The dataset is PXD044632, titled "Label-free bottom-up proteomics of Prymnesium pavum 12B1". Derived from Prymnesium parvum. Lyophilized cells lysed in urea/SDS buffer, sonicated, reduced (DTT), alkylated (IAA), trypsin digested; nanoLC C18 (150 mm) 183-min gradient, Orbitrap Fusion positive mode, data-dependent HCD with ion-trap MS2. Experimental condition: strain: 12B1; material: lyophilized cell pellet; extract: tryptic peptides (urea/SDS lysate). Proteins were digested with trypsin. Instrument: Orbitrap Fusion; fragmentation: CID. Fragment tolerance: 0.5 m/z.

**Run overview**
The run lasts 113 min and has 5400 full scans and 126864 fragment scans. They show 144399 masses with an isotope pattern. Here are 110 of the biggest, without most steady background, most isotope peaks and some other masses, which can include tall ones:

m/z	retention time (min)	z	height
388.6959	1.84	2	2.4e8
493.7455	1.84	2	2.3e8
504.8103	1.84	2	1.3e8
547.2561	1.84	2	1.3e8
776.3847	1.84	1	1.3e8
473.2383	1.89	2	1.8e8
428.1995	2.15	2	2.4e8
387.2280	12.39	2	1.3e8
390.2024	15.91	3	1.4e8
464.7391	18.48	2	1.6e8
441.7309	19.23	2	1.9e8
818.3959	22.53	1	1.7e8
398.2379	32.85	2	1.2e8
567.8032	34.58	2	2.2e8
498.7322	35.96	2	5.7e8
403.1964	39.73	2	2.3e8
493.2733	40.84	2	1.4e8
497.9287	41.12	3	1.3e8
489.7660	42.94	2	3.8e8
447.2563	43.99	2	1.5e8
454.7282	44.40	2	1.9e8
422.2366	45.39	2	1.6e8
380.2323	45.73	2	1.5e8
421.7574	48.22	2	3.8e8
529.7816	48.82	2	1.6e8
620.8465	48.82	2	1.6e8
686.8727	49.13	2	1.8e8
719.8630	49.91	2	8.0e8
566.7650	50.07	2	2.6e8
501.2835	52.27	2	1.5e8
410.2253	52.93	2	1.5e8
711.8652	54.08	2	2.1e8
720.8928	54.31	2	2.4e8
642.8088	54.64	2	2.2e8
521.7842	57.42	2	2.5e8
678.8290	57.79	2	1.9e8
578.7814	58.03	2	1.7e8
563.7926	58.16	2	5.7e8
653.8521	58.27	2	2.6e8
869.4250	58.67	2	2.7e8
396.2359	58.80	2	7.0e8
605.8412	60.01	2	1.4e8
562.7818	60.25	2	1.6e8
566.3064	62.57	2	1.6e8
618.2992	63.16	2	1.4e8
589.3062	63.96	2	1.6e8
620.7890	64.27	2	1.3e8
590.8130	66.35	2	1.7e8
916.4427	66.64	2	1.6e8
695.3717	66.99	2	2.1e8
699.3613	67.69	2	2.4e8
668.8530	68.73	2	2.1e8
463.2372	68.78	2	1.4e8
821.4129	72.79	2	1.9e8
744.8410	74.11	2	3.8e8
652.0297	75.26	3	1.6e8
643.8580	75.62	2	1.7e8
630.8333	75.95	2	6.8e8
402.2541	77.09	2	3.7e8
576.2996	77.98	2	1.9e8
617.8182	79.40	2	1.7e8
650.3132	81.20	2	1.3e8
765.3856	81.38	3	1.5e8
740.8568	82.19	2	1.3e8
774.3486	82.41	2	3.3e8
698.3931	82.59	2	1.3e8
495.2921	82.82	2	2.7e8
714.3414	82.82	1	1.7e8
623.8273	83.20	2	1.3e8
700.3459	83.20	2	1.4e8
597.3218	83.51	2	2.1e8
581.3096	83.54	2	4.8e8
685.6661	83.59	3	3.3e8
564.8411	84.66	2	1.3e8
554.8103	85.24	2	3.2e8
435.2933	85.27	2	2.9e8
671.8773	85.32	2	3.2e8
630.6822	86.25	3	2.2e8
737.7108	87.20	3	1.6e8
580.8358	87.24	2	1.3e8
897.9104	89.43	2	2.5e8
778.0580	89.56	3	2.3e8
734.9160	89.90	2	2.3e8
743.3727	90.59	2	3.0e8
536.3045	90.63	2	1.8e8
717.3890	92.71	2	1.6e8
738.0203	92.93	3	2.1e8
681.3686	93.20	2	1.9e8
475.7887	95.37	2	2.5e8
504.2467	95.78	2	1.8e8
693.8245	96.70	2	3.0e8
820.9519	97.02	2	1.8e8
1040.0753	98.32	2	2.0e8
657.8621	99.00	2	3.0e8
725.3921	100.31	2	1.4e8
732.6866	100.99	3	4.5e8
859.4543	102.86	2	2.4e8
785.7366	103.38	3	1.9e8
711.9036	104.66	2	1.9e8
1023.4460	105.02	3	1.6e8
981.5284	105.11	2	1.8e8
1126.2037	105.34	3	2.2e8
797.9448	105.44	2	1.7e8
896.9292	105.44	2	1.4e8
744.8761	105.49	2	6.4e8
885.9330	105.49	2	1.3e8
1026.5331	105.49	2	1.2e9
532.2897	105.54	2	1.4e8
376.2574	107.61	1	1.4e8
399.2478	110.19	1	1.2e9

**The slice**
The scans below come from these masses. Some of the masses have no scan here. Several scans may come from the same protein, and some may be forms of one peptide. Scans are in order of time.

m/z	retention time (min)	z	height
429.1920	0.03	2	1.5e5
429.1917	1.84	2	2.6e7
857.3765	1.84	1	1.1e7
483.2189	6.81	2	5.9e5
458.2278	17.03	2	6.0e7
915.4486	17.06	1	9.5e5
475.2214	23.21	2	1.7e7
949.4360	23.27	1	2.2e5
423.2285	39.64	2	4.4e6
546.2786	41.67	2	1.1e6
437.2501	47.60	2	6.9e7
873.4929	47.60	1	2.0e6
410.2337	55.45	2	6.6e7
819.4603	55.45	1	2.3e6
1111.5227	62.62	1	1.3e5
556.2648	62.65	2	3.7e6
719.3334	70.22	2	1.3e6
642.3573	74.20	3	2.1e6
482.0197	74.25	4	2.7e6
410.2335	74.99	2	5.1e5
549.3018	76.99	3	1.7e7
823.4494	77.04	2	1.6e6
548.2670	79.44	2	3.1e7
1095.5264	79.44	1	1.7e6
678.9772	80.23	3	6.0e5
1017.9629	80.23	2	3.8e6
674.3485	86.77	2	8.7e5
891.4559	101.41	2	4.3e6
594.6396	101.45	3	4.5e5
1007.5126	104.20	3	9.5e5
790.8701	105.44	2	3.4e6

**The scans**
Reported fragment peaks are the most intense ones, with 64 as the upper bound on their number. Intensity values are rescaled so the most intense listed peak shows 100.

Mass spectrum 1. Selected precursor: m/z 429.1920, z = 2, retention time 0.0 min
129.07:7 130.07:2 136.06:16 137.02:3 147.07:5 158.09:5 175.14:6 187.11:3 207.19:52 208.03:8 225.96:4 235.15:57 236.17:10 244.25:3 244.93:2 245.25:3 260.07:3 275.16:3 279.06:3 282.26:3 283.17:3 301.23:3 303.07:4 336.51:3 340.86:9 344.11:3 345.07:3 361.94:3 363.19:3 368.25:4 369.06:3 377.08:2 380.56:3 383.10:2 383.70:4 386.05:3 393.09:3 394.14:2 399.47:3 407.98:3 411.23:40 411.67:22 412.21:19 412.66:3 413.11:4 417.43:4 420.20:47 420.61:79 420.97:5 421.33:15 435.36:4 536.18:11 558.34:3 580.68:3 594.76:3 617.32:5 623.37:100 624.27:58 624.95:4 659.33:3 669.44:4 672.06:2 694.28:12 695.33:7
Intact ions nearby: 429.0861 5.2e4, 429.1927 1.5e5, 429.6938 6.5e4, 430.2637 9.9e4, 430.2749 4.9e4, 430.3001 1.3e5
Putative peptide: YASTC(cam)QK
Confidence in the match: good
Fragment assignments: 129.07: y1-H2O | 147.07: y1 | 207.19: a2 | 235.15: b2 | 275.16: y2 | 420.61: precursor-H2O 2+ | 536.18: y4 | 623.37: y5 | 694.28: y6 | 695.33: y6 isotope

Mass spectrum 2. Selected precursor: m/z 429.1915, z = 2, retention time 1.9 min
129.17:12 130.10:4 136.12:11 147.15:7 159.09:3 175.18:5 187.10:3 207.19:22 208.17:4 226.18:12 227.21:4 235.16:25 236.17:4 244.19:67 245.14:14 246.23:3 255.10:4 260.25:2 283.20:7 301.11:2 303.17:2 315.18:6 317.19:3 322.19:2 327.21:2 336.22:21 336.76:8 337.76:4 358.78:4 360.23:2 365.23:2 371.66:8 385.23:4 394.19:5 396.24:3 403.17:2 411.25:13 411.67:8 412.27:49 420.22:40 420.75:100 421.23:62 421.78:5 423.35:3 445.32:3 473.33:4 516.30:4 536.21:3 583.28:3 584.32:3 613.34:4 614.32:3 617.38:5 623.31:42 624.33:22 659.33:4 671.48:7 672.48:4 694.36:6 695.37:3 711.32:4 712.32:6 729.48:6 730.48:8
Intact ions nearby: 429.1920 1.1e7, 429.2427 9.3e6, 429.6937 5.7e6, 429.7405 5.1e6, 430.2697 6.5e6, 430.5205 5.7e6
The same precursor as scan 1, but 2 min later. Shared peaks include that scan's b2, y1, y4 and y5.
Putative peptide: YASTC(cam)QK
Confidence in the match: good
Fragment assignments: 129.17: y1-H2O | 147.15: y1 | 207.19: a2 | 235.16: b2 | 322.19: b3 | 420.22: precursor-H2O 2+ | 423.35: b4 | 536.21: y4 | 583.28: b5 | 623.31: y5 | 624.33: y5 isotope | 711.32: b6

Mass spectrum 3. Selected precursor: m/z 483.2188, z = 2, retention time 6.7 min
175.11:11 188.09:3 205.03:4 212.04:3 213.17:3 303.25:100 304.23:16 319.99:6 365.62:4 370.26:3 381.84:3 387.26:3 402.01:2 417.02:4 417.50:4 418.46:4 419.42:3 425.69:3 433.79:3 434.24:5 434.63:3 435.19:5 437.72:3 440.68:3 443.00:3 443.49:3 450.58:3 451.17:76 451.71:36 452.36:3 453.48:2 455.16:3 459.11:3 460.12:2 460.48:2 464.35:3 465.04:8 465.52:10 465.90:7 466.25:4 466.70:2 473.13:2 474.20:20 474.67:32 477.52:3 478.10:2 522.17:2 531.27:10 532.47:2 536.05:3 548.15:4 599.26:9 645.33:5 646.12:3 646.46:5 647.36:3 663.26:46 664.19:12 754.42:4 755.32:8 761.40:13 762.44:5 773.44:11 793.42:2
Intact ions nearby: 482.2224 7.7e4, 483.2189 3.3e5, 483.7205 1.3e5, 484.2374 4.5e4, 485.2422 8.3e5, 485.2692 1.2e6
Putative peptide: GM(ox)DDLDKR
Confidence in the match: firm
Fragment assignments: 175.11: y1 | 205.03: b2 | 303.25: y2 | 319.99: b3 | 435.19: b4 | 474.67: precursor-H2O 2+ | 531.27: y4 | 532.47: y4 isotope | 548.15: b5 | 645.33: b6-H2O | 663.26: b6 | 664.19: b6 isotope | 761.40: y6 | 762.44: y6 isotope | 773.44: b7-H2O

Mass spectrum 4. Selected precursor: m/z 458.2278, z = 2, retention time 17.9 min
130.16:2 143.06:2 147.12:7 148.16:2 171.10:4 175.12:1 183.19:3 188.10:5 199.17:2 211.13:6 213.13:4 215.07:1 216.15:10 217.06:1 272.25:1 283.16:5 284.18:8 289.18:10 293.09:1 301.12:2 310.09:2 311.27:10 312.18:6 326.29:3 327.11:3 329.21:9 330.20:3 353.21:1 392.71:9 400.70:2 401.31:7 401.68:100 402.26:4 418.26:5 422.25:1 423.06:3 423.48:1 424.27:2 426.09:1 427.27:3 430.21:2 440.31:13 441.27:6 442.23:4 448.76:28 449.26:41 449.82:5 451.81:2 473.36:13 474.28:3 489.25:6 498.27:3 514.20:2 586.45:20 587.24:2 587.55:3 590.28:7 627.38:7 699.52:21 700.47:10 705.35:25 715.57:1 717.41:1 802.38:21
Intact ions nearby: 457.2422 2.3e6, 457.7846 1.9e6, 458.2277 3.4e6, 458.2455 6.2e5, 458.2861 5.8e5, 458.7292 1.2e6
Putative peptide: IPDTAENR
Confidence in the match: firm
Fragment assignments: 175.12: y1 | 183.19: a2 | 211.13: b2 | 289.18: y2 | 326.29: b3 | 392.71: y7-H2O 2+ | 401.68: y7 2+ | 418.26: y3 | 427.27: b4 | 449.26: precursor-H2O 2+ | 489.25: y4 | 498.27: b5 | 590.28: y5 | 627.38: b6 | 705.35: y6 | 802.38: y7

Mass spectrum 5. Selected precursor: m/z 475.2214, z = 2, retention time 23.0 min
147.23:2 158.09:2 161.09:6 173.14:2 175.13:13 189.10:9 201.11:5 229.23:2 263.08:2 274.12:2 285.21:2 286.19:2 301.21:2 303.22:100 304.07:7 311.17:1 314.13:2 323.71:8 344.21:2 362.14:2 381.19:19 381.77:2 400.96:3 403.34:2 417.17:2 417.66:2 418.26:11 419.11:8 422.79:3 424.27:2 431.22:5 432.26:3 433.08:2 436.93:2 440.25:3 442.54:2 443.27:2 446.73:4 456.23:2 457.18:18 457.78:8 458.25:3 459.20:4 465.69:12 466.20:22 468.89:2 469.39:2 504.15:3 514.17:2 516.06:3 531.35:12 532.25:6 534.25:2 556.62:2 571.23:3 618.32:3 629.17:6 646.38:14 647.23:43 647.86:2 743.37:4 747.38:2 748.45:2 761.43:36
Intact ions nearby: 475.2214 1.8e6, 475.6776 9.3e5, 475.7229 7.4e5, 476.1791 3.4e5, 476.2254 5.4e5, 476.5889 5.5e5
Compared with scan 3, this peptide measures about 15.99 Da lighter. Recurring here: that scan's y1, y2, y4 and y6. Shifted by that mass: scan 3's b2 to 189.10, b3 to 304.07, b5 to 532.25, b6 to 647.23.
Putative peptide: GMDDLDKR
Confidence in the match: firm
Fragment assignments: 161.09: a2 | 175.13: y1 | 189.10: b2 | 303.22: y2 | 304.07: b3 | 323.71: y5 2+ | 381.19: y6 2+ | 418.26: y3 | 446.73: y7 2+ | 466.20: precursor-H2O 2+ | 514.17: b5-H2O | 531.35: y4 | 532.25: b5 | 629.17: b6-H2O | 646.38: y5 | 647.23: b6 | 743.37: y6-H2O | 761.43: y6

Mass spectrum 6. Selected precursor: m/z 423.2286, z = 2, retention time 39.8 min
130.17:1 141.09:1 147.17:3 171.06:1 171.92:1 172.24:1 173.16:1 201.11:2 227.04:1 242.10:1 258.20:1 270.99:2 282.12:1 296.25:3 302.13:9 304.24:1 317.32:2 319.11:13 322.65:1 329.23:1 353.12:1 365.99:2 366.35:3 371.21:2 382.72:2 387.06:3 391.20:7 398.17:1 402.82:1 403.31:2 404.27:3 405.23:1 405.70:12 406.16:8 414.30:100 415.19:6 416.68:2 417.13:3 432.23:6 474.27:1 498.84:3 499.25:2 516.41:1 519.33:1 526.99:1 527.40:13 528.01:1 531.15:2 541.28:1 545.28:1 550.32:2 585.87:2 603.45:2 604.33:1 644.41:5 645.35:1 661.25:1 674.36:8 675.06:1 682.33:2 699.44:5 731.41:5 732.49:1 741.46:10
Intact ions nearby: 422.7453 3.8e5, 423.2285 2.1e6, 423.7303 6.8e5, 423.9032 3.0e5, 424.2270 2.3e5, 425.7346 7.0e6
Putative peptide: NGM(ox)IPGIK
Confidence in the match: firm
Fragment assignments: 147.17: y1 | 302.13: b3-NH3 | 317.32: y3 | 319.11: b3 | 366.35: y7 2+ | 404.27: a4 | 432.23: b4 | 527.40: y5 | 674.36: y6 | 699.44: b7 | 731.41: y7 | 732.49: y7 isotope

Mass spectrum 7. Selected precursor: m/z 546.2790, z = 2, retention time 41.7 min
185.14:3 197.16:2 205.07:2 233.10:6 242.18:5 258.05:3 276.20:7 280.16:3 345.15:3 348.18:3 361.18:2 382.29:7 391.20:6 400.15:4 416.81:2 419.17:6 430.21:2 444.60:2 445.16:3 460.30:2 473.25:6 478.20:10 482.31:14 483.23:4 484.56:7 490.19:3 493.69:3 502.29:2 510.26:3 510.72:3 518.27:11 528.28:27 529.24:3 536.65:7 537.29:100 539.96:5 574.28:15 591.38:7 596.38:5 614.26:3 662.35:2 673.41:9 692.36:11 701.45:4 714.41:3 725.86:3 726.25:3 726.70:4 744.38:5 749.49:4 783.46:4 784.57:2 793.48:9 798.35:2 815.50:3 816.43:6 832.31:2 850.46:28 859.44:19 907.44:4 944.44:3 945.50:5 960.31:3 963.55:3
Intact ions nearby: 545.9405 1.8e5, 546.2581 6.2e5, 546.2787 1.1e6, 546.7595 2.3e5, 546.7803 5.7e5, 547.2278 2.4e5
Putative peptide: AGLGTTLSDEK
Confidence in the match: firm
Fragment assignments: 242.18: b3 | 276.20: y2 | 382.29: b5-H2O | 391.20: y3 | 400.15: b5 | 460.30: y4-H2O | 478.20: y4 | 482.31: y9 2+ | 537.29: precursor-H2O 2+ | 574.28: y5-NH3 | 591.38: y5 | 596.38: b7-H2O | 673.41: a8 | 692.36: y6 | 701.45: b8 | 793.48: y7 | 798.35: b9-H2O | 816.43: b9 | 850.46: y8 | 963.55: y9

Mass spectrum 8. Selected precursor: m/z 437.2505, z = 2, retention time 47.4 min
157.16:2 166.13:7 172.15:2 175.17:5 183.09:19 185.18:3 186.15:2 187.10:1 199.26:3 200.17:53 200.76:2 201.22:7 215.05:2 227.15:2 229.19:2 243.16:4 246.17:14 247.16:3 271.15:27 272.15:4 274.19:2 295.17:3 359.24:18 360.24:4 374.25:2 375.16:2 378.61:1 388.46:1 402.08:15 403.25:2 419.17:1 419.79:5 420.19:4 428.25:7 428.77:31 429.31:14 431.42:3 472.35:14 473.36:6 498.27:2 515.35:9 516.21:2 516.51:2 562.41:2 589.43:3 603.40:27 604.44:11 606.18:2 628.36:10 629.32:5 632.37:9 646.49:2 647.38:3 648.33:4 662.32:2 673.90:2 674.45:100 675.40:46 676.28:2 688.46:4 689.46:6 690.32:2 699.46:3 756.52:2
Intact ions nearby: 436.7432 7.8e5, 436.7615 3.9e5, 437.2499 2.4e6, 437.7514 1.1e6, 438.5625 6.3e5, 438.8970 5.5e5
Putative peptide: AQAMLLAR
Confidence in the match: firm
Fragment assignments: 157.16: y1-H2O | 172.15: a2 | 175.17: y1 | 183.09: b2-NH3 | 200.17: b2 | 243.16: a3 | 246.17: y2 | 271.15: b3 | 359.24: y3 | 360.24: y3 isotope | 402.08: b4 or y7 2+ | 472.35: y4 | 473.36: y4 isotope | 515.35: b5 | 516.21: b5 isotope | 603.40: y5 | 604.44: y5 isotope | 628.36: b6 | 629.32: b6 isotope | 674.45: y6 | 675.40: y6 isotope | 699.46: b7

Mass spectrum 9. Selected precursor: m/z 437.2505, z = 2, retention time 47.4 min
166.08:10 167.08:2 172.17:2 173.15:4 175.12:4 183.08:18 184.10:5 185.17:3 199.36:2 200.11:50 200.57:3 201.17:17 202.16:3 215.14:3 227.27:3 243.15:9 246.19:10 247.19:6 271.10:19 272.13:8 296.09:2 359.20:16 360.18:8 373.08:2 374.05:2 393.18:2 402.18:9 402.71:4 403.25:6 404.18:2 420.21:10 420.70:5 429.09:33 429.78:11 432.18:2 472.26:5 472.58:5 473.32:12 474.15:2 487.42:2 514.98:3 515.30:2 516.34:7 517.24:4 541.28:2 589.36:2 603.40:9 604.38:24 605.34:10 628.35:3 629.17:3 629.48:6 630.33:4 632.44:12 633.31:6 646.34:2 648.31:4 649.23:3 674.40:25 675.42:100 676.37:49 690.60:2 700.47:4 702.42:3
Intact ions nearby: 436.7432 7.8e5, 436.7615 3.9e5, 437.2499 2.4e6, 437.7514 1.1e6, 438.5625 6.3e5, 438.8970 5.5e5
Same precursor as scan 8 and at about the same time. The peaks in common include scan 8's b5, b6, y1, y2, y3, y4, y5 and y6.
Putative peptide: AQAMLLAR
Confidence in the match: firm
Fragment assignments: 172.17: a2 | 175.12: y1 | 183.08: b2-NH3 | 200.11: b2 | 243.15: a3 | 246.19: y2 | 271.10: b3 | 359.20: y3 | 402.18: b4 | 429.09: precursor-NH3 2+ | 472.26: y4 | 515.30: b5 | 603.40: y5 | 628.35: b6 | 674.40: y6

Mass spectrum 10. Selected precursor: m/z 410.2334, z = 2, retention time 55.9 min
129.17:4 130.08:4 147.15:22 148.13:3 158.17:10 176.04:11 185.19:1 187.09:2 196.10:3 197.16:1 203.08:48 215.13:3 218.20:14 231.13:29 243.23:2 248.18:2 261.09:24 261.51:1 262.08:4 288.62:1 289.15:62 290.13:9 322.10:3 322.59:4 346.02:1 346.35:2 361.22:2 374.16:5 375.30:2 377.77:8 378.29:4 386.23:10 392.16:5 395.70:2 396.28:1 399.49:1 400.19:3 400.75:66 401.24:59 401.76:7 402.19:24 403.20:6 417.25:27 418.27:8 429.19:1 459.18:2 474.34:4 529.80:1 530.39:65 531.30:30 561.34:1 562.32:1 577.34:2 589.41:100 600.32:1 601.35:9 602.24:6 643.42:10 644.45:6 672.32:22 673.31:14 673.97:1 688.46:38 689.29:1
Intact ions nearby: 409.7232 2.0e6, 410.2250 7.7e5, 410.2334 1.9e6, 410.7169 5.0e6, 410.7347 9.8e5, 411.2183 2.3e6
Putative peptide: MVDLITK
Confidence in the match: firm
Fragment assignments: 129.17: y1-H2O | 147.15: y1 | 203.08: a2 | 231.13: b2 | 248.18: y2 | 361.22: y3 | 400.75: precursor-H2O 2+ | 474.34: y4 | 589.41: y5 | 688.46: y6 | 689.29: y6 isotope

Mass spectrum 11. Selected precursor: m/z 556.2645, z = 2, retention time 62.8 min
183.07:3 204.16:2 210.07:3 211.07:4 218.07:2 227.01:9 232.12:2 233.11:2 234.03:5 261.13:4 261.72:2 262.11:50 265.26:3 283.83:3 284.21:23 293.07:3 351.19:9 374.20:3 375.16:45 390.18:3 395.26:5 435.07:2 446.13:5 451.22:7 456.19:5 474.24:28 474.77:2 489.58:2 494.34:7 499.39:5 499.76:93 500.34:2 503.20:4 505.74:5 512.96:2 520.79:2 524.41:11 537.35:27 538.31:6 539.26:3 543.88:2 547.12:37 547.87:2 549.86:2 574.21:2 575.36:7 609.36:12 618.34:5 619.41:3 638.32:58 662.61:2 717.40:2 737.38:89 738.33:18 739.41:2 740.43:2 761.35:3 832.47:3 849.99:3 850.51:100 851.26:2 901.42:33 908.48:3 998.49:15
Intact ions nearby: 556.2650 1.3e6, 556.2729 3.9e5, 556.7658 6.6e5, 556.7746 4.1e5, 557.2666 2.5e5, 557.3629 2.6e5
Putative peptide: TC(cam)IVTWM(ox)GK
Confidence in the match: firm
Fragment assignments: 204.16: y2 | 234.03: a2 | 262.11: b2 | 351.19: y3 | 375.16: b3 | 456.19: b4-H2O | 474.24: b4 | 505.74: y8 2+ | 537.35: y4 | 538.31: y4 isotope | 547.12: precursor-H2O 2+ | 575.36: b5 | 638.32: y5 | 737.38: y6 | 738.33: y6 isotope | 761.35: b6 | 832.47: y7-H2O | 850.51: y7 | 908.48: b7

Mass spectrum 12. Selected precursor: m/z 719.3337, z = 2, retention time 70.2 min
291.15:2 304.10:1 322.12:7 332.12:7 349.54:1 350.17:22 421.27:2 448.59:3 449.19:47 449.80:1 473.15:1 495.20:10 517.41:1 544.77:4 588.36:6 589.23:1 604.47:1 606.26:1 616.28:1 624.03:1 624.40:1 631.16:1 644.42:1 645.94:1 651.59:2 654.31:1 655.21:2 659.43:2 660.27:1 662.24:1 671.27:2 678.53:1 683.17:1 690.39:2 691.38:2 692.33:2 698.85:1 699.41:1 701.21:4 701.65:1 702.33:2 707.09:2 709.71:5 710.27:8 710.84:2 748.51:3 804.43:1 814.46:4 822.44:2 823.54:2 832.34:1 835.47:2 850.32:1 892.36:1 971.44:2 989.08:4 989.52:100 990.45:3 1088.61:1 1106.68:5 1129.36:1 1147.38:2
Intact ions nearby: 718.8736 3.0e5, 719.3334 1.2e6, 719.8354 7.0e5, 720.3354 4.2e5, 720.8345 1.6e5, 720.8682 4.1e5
Putative peptide: (fo)-GTYVPGSC(cam)PSIGSK
Confidence in the match: good
Fragment assignments: 291.15: y3 | 322.12: a3 | 332.12: b3-H2O | 350.17: b3 | 449.19: b4 | 495.20: y10 2+ | 544.77: y11 2+ | 588.36: y6 | 589.23: y6 isotope | 690.39: b7 | 710.27: precursor-H2O 2+ | 748.51: y7 | 971.44: y10-H2O | 989.52: y10 | 990.45: y10 isotope

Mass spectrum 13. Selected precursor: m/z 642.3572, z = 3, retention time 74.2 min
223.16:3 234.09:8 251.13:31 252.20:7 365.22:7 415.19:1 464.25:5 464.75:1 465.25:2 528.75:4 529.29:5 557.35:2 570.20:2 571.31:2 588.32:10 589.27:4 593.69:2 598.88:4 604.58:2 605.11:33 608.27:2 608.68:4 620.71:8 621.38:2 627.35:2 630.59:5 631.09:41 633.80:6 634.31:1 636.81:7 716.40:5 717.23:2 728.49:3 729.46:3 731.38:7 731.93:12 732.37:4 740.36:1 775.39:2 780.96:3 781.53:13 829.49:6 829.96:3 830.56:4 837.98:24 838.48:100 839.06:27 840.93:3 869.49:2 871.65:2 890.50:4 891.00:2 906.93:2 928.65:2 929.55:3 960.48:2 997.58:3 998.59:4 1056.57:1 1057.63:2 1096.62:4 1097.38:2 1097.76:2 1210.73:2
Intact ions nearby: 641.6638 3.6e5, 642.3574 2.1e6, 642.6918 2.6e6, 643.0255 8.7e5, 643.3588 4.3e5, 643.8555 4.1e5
Putative peptide: LHNVYLEGAVLKPNMVK
Confidence in the match: firm
Fragment assignments: 223.16: a2 | 234.09: b2-NH3 | 251.13: b2 | 365.22: b3 | 464.25: b4 | 528.75: y10 2+ | 588.32: y5 | 589.27: y5 isotope | 605.11: b11 2+ or y16 3+ | 627.35: b5 | 716.40: y6 | 717.23: y6 isotope | 731.38: y13 2+ | 740.36: b6 | 780.96: y14 2+ | 829.49: y7 | 837.98: y15 2+ | 869.49: b7 | 928.65: y8 | 997.58: b9 | 1056.57: y10 | 1096.62: b10

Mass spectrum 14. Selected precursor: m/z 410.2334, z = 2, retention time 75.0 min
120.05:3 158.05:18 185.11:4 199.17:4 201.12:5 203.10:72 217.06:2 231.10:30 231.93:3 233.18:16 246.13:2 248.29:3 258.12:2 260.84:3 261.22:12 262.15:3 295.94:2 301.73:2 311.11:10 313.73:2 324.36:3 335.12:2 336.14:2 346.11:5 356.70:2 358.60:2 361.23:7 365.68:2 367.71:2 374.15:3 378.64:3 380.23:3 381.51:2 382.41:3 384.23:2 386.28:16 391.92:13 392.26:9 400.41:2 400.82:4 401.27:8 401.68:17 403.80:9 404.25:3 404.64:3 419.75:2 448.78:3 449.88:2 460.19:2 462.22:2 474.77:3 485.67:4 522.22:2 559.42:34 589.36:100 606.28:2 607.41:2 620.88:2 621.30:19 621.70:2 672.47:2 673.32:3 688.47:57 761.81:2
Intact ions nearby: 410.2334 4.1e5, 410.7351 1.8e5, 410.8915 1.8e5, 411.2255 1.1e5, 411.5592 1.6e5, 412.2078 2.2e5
The same precursor as scan 10, but 19 min later. Recurring here: scan 10's b2, y2, y3, y5 and y6.
Putative peptide: MVDLITK
Confidence in the match: firm
Fragment assignments: 203.10: a2 | 231.10: b2 | 248.29: y2 | 346.11: b3 | 361.23: y3 | 401.27: precursor-H2O 2+ | 589.36: y5 | 673.32: b6 | 688.47: y6

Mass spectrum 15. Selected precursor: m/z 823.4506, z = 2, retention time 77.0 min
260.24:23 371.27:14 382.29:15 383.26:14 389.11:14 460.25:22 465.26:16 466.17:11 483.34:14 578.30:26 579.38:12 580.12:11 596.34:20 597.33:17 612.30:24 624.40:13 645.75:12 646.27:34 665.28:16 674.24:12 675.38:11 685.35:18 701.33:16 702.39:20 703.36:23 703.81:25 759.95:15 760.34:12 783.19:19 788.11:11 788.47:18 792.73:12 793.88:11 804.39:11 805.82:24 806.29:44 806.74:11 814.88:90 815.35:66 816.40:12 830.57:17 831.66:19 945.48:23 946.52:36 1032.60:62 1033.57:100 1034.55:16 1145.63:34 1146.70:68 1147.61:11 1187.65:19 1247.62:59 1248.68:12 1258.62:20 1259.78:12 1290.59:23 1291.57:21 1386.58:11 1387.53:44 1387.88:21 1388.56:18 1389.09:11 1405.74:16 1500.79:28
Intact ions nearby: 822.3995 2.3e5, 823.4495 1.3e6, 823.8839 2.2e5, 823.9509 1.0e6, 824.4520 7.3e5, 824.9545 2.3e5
Against scan 7, this peptide measures about 554.34 Da heavier. Moved by the same mass: that scan's y2 to 830.57 (y7 here), y4 to 1032.60 (y9 here), y5 to 1145.63 (y10 here).
Putative peptide: AGLGTTLSDEKLAELK
Confidence in the match: firm
Fragment assignments: 260.24: y2 | 371.27: y3-H2O | 382.29: b5-H2O | 389.11: y3 | 460.25: y4 | 483.34: b6-H2O | 596.34: b7-H2O | 701.33: b8 or y6 | 788.11: y15 2+ | 814.88: precursor-H2O 2+ | 815.35: precursor-NH3 2+ | 830.57: y7 | 945.48: b10 or y8 | 1032.60: y9 | 1145.63: y10 | 1386.58: b14 | 1500.79: y14-NH3

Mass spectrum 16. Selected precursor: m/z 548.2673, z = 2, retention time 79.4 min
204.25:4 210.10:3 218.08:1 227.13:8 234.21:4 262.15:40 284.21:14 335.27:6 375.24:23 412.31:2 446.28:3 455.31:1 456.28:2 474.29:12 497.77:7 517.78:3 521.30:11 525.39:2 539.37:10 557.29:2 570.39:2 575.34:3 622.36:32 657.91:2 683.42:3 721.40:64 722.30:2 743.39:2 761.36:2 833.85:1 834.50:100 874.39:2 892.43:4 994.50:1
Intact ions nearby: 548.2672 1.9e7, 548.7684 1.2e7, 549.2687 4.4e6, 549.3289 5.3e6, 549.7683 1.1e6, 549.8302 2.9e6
Against scan 11, this peptide measures about 15.99 Da lighter. Recurring here: that scan's b2, b3, b4, b5, b6 and y2. Moved by the same mass: that scan's b7 to 892.43, y3 to 335.27, y4 to 521.30, y5 to 622.36, y6 to 721.40.
Putative peptide: TC(cam)IVTWMGK
Confidence in the match: firm
Fragment assignments: 204.25: y2 | 234.21: a2 | 262.15: b2 | 335.27: y3 | 375.24: b3 | 446.28: a4 | 456.28: b4-H2O | 474.29: b4 | 497.77: y8 2+ | 521.30: y4 | 539.37: precursor-H2O 2+ | 557.29: b5-H2O | 575.34: b5 | 622.36: y5 | 721.40: y6 | 722.30: y6 isotope | 743.39: b6-H2O | 761.36: b6 | 834.50: y7 | 874.39: b7-H2O | 892.43: b7

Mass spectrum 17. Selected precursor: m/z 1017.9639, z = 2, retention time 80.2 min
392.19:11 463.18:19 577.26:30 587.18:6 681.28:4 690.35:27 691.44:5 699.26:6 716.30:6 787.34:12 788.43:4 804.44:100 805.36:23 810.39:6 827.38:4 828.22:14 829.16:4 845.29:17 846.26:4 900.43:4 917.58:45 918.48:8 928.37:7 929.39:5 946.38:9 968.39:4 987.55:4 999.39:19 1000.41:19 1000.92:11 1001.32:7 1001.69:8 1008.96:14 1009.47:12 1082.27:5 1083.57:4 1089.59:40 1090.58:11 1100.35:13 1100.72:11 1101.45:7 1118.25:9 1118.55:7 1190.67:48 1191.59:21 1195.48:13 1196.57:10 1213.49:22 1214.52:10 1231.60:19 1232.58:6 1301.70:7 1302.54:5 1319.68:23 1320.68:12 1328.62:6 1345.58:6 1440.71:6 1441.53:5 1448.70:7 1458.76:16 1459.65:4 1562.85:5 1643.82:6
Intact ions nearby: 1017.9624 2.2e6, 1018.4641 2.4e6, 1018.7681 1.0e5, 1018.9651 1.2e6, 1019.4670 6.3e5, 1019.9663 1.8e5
Putative peptide: LDEDNEETATLNLNAMNK
Confidence in the match: firm
Fragment assignments: 392.19: y3 | 463.18: y4 | 577.26: y5 | 587.18: b5 | 690.35: y6 | 691.44: y6 isotope | 699.26: b6-NH3 | 716.30: b6 | 787.34: y7-NH3 | 788.43: y7-NH3 isotope | 804.44: y7 | 805.36: y7 isotope | 827.38: b7-H2O | 828.22: b7-NH3 | 829.16: b7-NH3 isotope | 845.29: b7 | 846.26: b7 isotope | 900.43: y8-NH3 | 917.58: y8 | 928.37: b8-H2O | 946.38: b8 | 999.39: b9-H2O | 1000.41: b9-NH3 | 1008.96: precursor-H2O 2+ | 1089.59: y10 | 1090.58: y10 isotope | 1100.35: b10-H2O | 1118.55: b10 | 1190.67: y11 | 1191.59: y11 isotope | 1213.49: b11-H2O | 1231.60: b11 | 1232.58: b11 isotope | 1301.70: y12-H2O | 1302.54: y12-H2O isotope | 1319.68: y12 | 1320.68: y12 isotope | 1328.62: b12-NH3 | 1345.58: b12 | 1440.71: b13-H2O | 1441.53: b13-H2O isotope | 1448.70: y13 | 1458.76: b13 | 1459.65: b13 isotope | 1562.85: y14 | 1643.82: b15

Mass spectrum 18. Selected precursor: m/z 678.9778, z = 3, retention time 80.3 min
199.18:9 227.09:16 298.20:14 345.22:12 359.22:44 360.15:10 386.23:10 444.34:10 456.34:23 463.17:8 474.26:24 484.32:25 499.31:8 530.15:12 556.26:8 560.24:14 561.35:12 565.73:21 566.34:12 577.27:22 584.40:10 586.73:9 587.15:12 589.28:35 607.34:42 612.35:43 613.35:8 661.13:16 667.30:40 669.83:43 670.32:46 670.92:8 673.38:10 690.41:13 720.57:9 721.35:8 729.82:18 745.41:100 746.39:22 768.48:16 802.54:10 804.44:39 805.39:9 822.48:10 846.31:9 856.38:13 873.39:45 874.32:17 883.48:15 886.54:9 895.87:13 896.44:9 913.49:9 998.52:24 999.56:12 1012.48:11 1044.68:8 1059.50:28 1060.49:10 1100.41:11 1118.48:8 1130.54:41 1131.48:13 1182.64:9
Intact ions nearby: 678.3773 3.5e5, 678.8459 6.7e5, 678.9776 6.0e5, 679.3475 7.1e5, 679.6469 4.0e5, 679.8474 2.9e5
The same neutral mass as scan 17, in a different charge state and at about the same time. The peaks in common include scan 17's b5, b10, y4, y5, y6 and y7.
Putative peptide: LDEDNEETATLNLNAMNK
Confidence in the match: good
Fragment assignments: 463.17: y4 | 577.27: y5 | 587.15: b5 | 607.34: b11-H2O 2+ | 690.41: y6 | 729.82: b13 2+ | 804.44: y7 | 805.39: y7 isotope | 822.48: b15 2+ | 1100.41: b10-H2O | 1118.48: b10

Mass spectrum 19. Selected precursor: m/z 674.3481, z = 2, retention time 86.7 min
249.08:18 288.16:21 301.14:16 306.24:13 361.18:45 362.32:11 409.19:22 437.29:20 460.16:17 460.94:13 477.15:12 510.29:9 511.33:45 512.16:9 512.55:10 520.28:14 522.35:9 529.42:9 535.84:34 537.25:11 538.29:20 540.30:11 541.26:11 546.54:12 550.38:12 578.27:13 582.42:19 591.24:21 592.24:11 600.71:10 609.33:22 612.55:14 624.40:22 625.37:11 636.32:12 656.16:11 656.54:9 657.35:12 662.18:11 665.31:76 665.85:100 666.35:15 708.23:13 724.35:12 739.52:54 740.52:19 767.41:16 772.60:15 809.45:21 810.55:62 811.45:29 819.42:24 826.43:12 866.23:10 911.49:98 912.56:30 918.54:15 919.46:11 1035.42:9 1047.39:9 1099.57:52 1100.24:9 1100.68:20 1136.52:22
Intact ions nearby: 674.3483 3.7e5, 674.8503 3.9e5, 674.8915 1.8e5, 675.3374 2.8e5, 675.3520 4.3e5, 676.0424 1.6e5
Putative peptide: FTGMTADLPIGPK
Confidence in the match: firm
Fragment assignments: 249.08: b2 | 288.16: b3-H2O | 301.14: y3 | 306.24: b3 | 409.19: a4 | 437.29: b4 | 510.29: a5 | 511.33: y5 | 512.16: y5 isotope | 520.28: b5-H2O | 538.29: b5 | 550.38: y11 2+ | 591.24: b6-H2O | 592.24: b6-H2O isotope | 609.33: b6 | 624.40: y6 | 625.37: y6 isotope | 665.85: precursor-H2O 2+ | 724.35: b7 | 739.52: y7 | 740.52: y7 isotope | 809.45: a8 | 810.55: y8 | 811.45: y8 isotope | 819.42: b8-H2O | 911.49: y9 | 912.56: y9 isotope | 1099.57: y11

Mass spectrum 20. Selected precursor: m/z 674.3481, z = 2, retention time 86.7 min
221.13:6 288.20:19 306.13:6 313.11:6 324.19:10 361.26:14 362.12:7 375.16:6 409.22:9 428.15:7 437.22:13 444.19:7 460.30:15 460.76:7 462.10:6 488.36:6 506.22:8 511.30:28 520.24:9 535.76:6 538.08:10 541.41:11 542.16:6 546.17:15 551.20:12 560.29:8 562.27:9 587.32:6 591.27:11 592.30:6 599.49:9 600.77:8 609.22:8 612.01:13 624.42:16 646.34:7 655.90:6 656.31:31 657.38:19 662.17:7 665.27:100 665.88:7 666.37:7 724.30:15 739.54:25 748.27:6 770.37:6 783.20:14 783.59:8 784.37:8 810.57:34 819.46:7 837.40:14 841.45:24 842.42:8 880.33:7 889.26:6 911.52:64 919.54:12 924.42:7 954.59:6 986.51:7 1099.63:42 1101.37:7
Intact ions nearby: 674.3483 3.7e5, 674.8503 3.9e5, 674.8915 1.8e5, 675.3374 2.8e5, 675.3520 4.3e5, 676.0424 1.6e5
Same precursor as scan 19 and at about the same time. Recurring here: scan 19's b6, b7, y5, y6, y7, y8, y9 and y11.
Putative peptide: FTGMTADLPIGPK
Confidence in the match: firm
Fragment assignments: 221.13: a2 | 288.20: b3-H2O | 306.13: b3 | 361.26: y7-H2O 2+ | 409.22: a4 | 437.22: b4 | 511.30: y5 | 520.24: b5-H2O | 541.41: y11-H2O 2+ | 591.27: b6-H2O | 592.30: b6-H2O isotope | 600.77: y12 2+ | 609.22: b6 | 624.42: y6 | 665.27: precursor-H2O 2+ | 724.30: b7 | 739.54: y7 | 810.57: y8 | 819.46: b8-H2O | 837.40: b8 | 911.52: y9 | 1099.63: y11

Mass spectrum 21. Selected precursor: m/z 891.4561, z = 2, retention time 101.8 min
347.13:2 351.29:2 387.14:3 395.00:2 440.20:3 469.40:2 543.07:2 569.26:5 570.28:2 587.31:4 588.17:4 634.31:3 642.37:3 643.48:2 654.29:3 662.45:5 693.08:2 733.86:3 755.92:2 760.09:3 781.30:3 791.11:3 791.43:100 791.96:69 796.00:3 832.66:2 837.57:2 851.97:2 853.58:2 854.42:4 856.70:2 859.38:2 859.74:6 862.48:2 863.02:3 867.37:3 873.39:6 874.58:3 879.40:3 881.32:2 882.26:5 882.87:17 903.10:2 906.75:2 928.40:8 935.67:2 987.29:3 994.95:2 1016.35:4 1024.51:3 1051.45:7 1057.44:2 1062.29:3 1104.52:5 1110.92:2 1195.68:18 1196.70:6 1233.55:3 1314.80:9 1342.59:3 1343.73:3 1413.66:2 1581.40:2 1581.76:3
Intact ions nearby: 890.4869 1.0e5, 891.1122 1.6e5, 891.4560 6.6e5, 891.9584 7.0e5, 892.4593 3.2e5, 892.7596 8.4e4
Putative peptide: TVPAAM(ox)PGIFFLSGETK
Confidence in the match: good
Fragment assignments: 440.20: b5 | 569.26: b6-H2O | 587.31: b6 | 634.31: y6 | 781.30: y7 | 791.43: y15 2+ | 854.42: b9 | 928.40: y8 | 1024.51: y9-NH3 | 1195.68: y11 | 1196.70: y11 isotope | 1342.59: y12 | 1343.73: y12 isotope | 1413.66: y13 | 1581.76: y15

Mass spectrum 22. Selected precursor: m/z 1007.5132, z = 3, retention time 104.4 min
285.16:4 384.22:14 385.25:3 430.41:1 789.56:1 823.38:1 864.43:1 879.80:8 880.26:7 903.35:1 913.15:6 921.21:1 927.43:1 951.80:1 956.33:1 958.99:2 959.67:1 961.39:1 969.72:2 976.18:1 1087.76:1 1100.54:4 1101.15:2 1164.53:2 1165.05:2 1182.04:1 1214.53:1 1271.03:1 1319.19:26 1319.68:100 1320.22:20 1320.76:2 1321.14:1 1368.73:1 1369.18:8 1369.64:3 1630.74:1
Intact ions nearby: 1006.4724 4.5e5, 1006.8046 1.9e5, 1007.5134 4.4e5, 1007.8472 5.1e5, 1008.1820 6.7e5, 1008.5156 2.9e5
Putative peptide: NGLVPIVEPEIVPNGSHDIYVC(cam)AAVTEK
Confidence in the match: tentative
Fragment assignments: 285.16: b3 | 384.22: b4 | 385.25: b4 isotope | 879.80: y24 3+ | 913.15: y25 3+ | 969.72: y27 3+ | 1100.54: y20 2+ | 1319.19: y24 2+ | 1369.18: y25 2+

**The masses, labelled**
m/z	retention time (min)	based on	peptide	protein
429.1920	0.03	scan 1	YASTC(cam)QK	fructose-bisphosphate aldolase (A0AB34IAX9)
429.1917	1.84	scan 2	YASTC(cam)QK	fructose-bisphosphate aldolase (A0AB34IAX9)
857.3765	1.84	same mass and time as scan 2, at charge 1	YASTC(cam)QK	fructose-bisphosphate aldolase (A0AB34IAX9)
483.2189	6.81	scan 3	GM(ox)DDLDKR	fructose-bisphosphate aldolase (A0AB34IAX9)
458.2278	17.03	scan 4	IPDTAENR	fructose-bisphosphate aldolase (A0AB34IAX9)
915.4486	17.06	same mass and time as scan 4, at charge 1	IPDTAENR	fructose-bisphosphate aldolase (A0AB34IAX9)
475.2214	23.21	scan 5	GMDDLDKR	fructose-bisphosphate aldolase (A0AB34IAX9)
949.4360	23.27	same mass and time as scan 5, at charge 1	GMDDLDKR	fructose-bisphosphate aldolase (A0AB34IAX9)
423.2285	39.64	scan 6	NGM(ox)IPGIK	fructose-bisphosphate aldolase (A0AB34IAX9)
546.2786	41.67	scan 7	AGLGTTLSDEK	fructose-bisphosphate aldolase (A0AB34IAX9)
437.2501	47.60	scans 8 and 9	AQAMLLAR	fructose-bisphosphate aldolase (A0AB34IAX9)
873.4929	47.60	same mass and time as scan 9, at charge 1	AQAMLLAR	fructose-bisphosphate aldolase (A0AB34IAX9)
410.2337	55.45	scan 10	MVDLITK	fructose-bisphosphate aldolase (A0AB34IAX9)
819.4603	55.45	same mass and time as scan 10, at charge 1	MVDLITK	fructose-bisphosphate aldolase (A0AB34IAX9)
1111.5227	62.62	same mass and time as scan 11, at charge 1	TC(cam)IVTWM(ox)GK	fructose-bisphosphate aldolase (A0AB34IAX9)
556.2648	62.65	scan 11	TC(cam)IVTWM(ox)GK	fructose-bisphosphate aldolase (A0AB34IAX9)
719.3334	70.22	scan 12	(fo)-GTYVPGSC(cam)PSIGSK	fructose-bisphosphate aldolase (A0AB34IAX9)
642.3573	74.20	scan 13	LHNVYLEGAVLKPNMVK	fructose-bisphosphate aldolase (A0AB34IAX9)
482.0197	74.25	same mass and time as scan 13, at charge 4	LHNVYLEGAVLKPNMVK	fructose-bisphosphate aldolase (A0AB34IAX9)
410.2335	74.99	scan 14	MVDLITK	fructose-bisphosphate aldolase (A0AB34IAX9)
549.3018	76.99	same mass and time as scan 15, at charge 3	AGLGTTLSDEKLAELK	fructose-bisphosphate aldolase (A0AB34IAX9)
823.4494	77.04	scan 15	AGLGTTLSDEKLAELK	fructose-bisphosphate aldolase (A0AB34IAX9)
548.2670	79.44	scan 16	TC(cam)IVTWMGK	fructose-bisphosphate aldolase (A0AB34IAX9)
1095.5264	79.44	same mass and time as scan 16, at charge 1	TC(cam)IVTWMGK	fructose-bisphosphate aldolase (A0AB34IAX9)
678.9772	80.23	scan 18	LDEDNEETATLNLNAMNK	fructose-bisphosphate aldolase (A0AB34IAX9)
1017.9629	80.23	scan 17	LDEDNEETATLNLNAMNK	fructose-bisphosphate aldolase (A0AB34IAX9)
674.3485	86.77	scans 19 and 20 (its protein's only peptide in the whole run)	FTGMTADLPIGPK	Phosphoserine phosphatase (A0AB34K8U3) (rests on one peptide)
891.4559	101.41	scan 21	TVPAAM(ox)PGIFFLSGETK	fructose-bisphosphate aldolase (A0AB34IAX9)
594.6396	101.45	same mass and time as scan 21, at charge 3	TVPAAM(ox)PGIFFLSGETK	fructose-bisphosphate aldolase (A0AB34IAX9)
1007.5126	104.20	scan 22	NGLVPIVEPEIVPNGSHDIYVC(cam)AAVTEK (uncertain)	fructose-bisphosphate aldolase (A0AB34IAX9), if the peptide is right
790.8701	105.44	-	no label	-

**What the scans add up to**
- Scans 1, 2, 3, 4, 5, 6, 7, 8, 9, 10, 11, 12, 13, 14, 15, 16, 17, 18 and 21: 13 peptides of fructose-bisphosphate aldolase (AB1Y20_017193, A0AB34IAX9). These scans cover residues 6-21, 55-62, 99-113, 140-147, 189-195, 234-250, 274-308, 326-334, 341-348 and 358-371 of its 381 residues. Scan 22 may belong here too.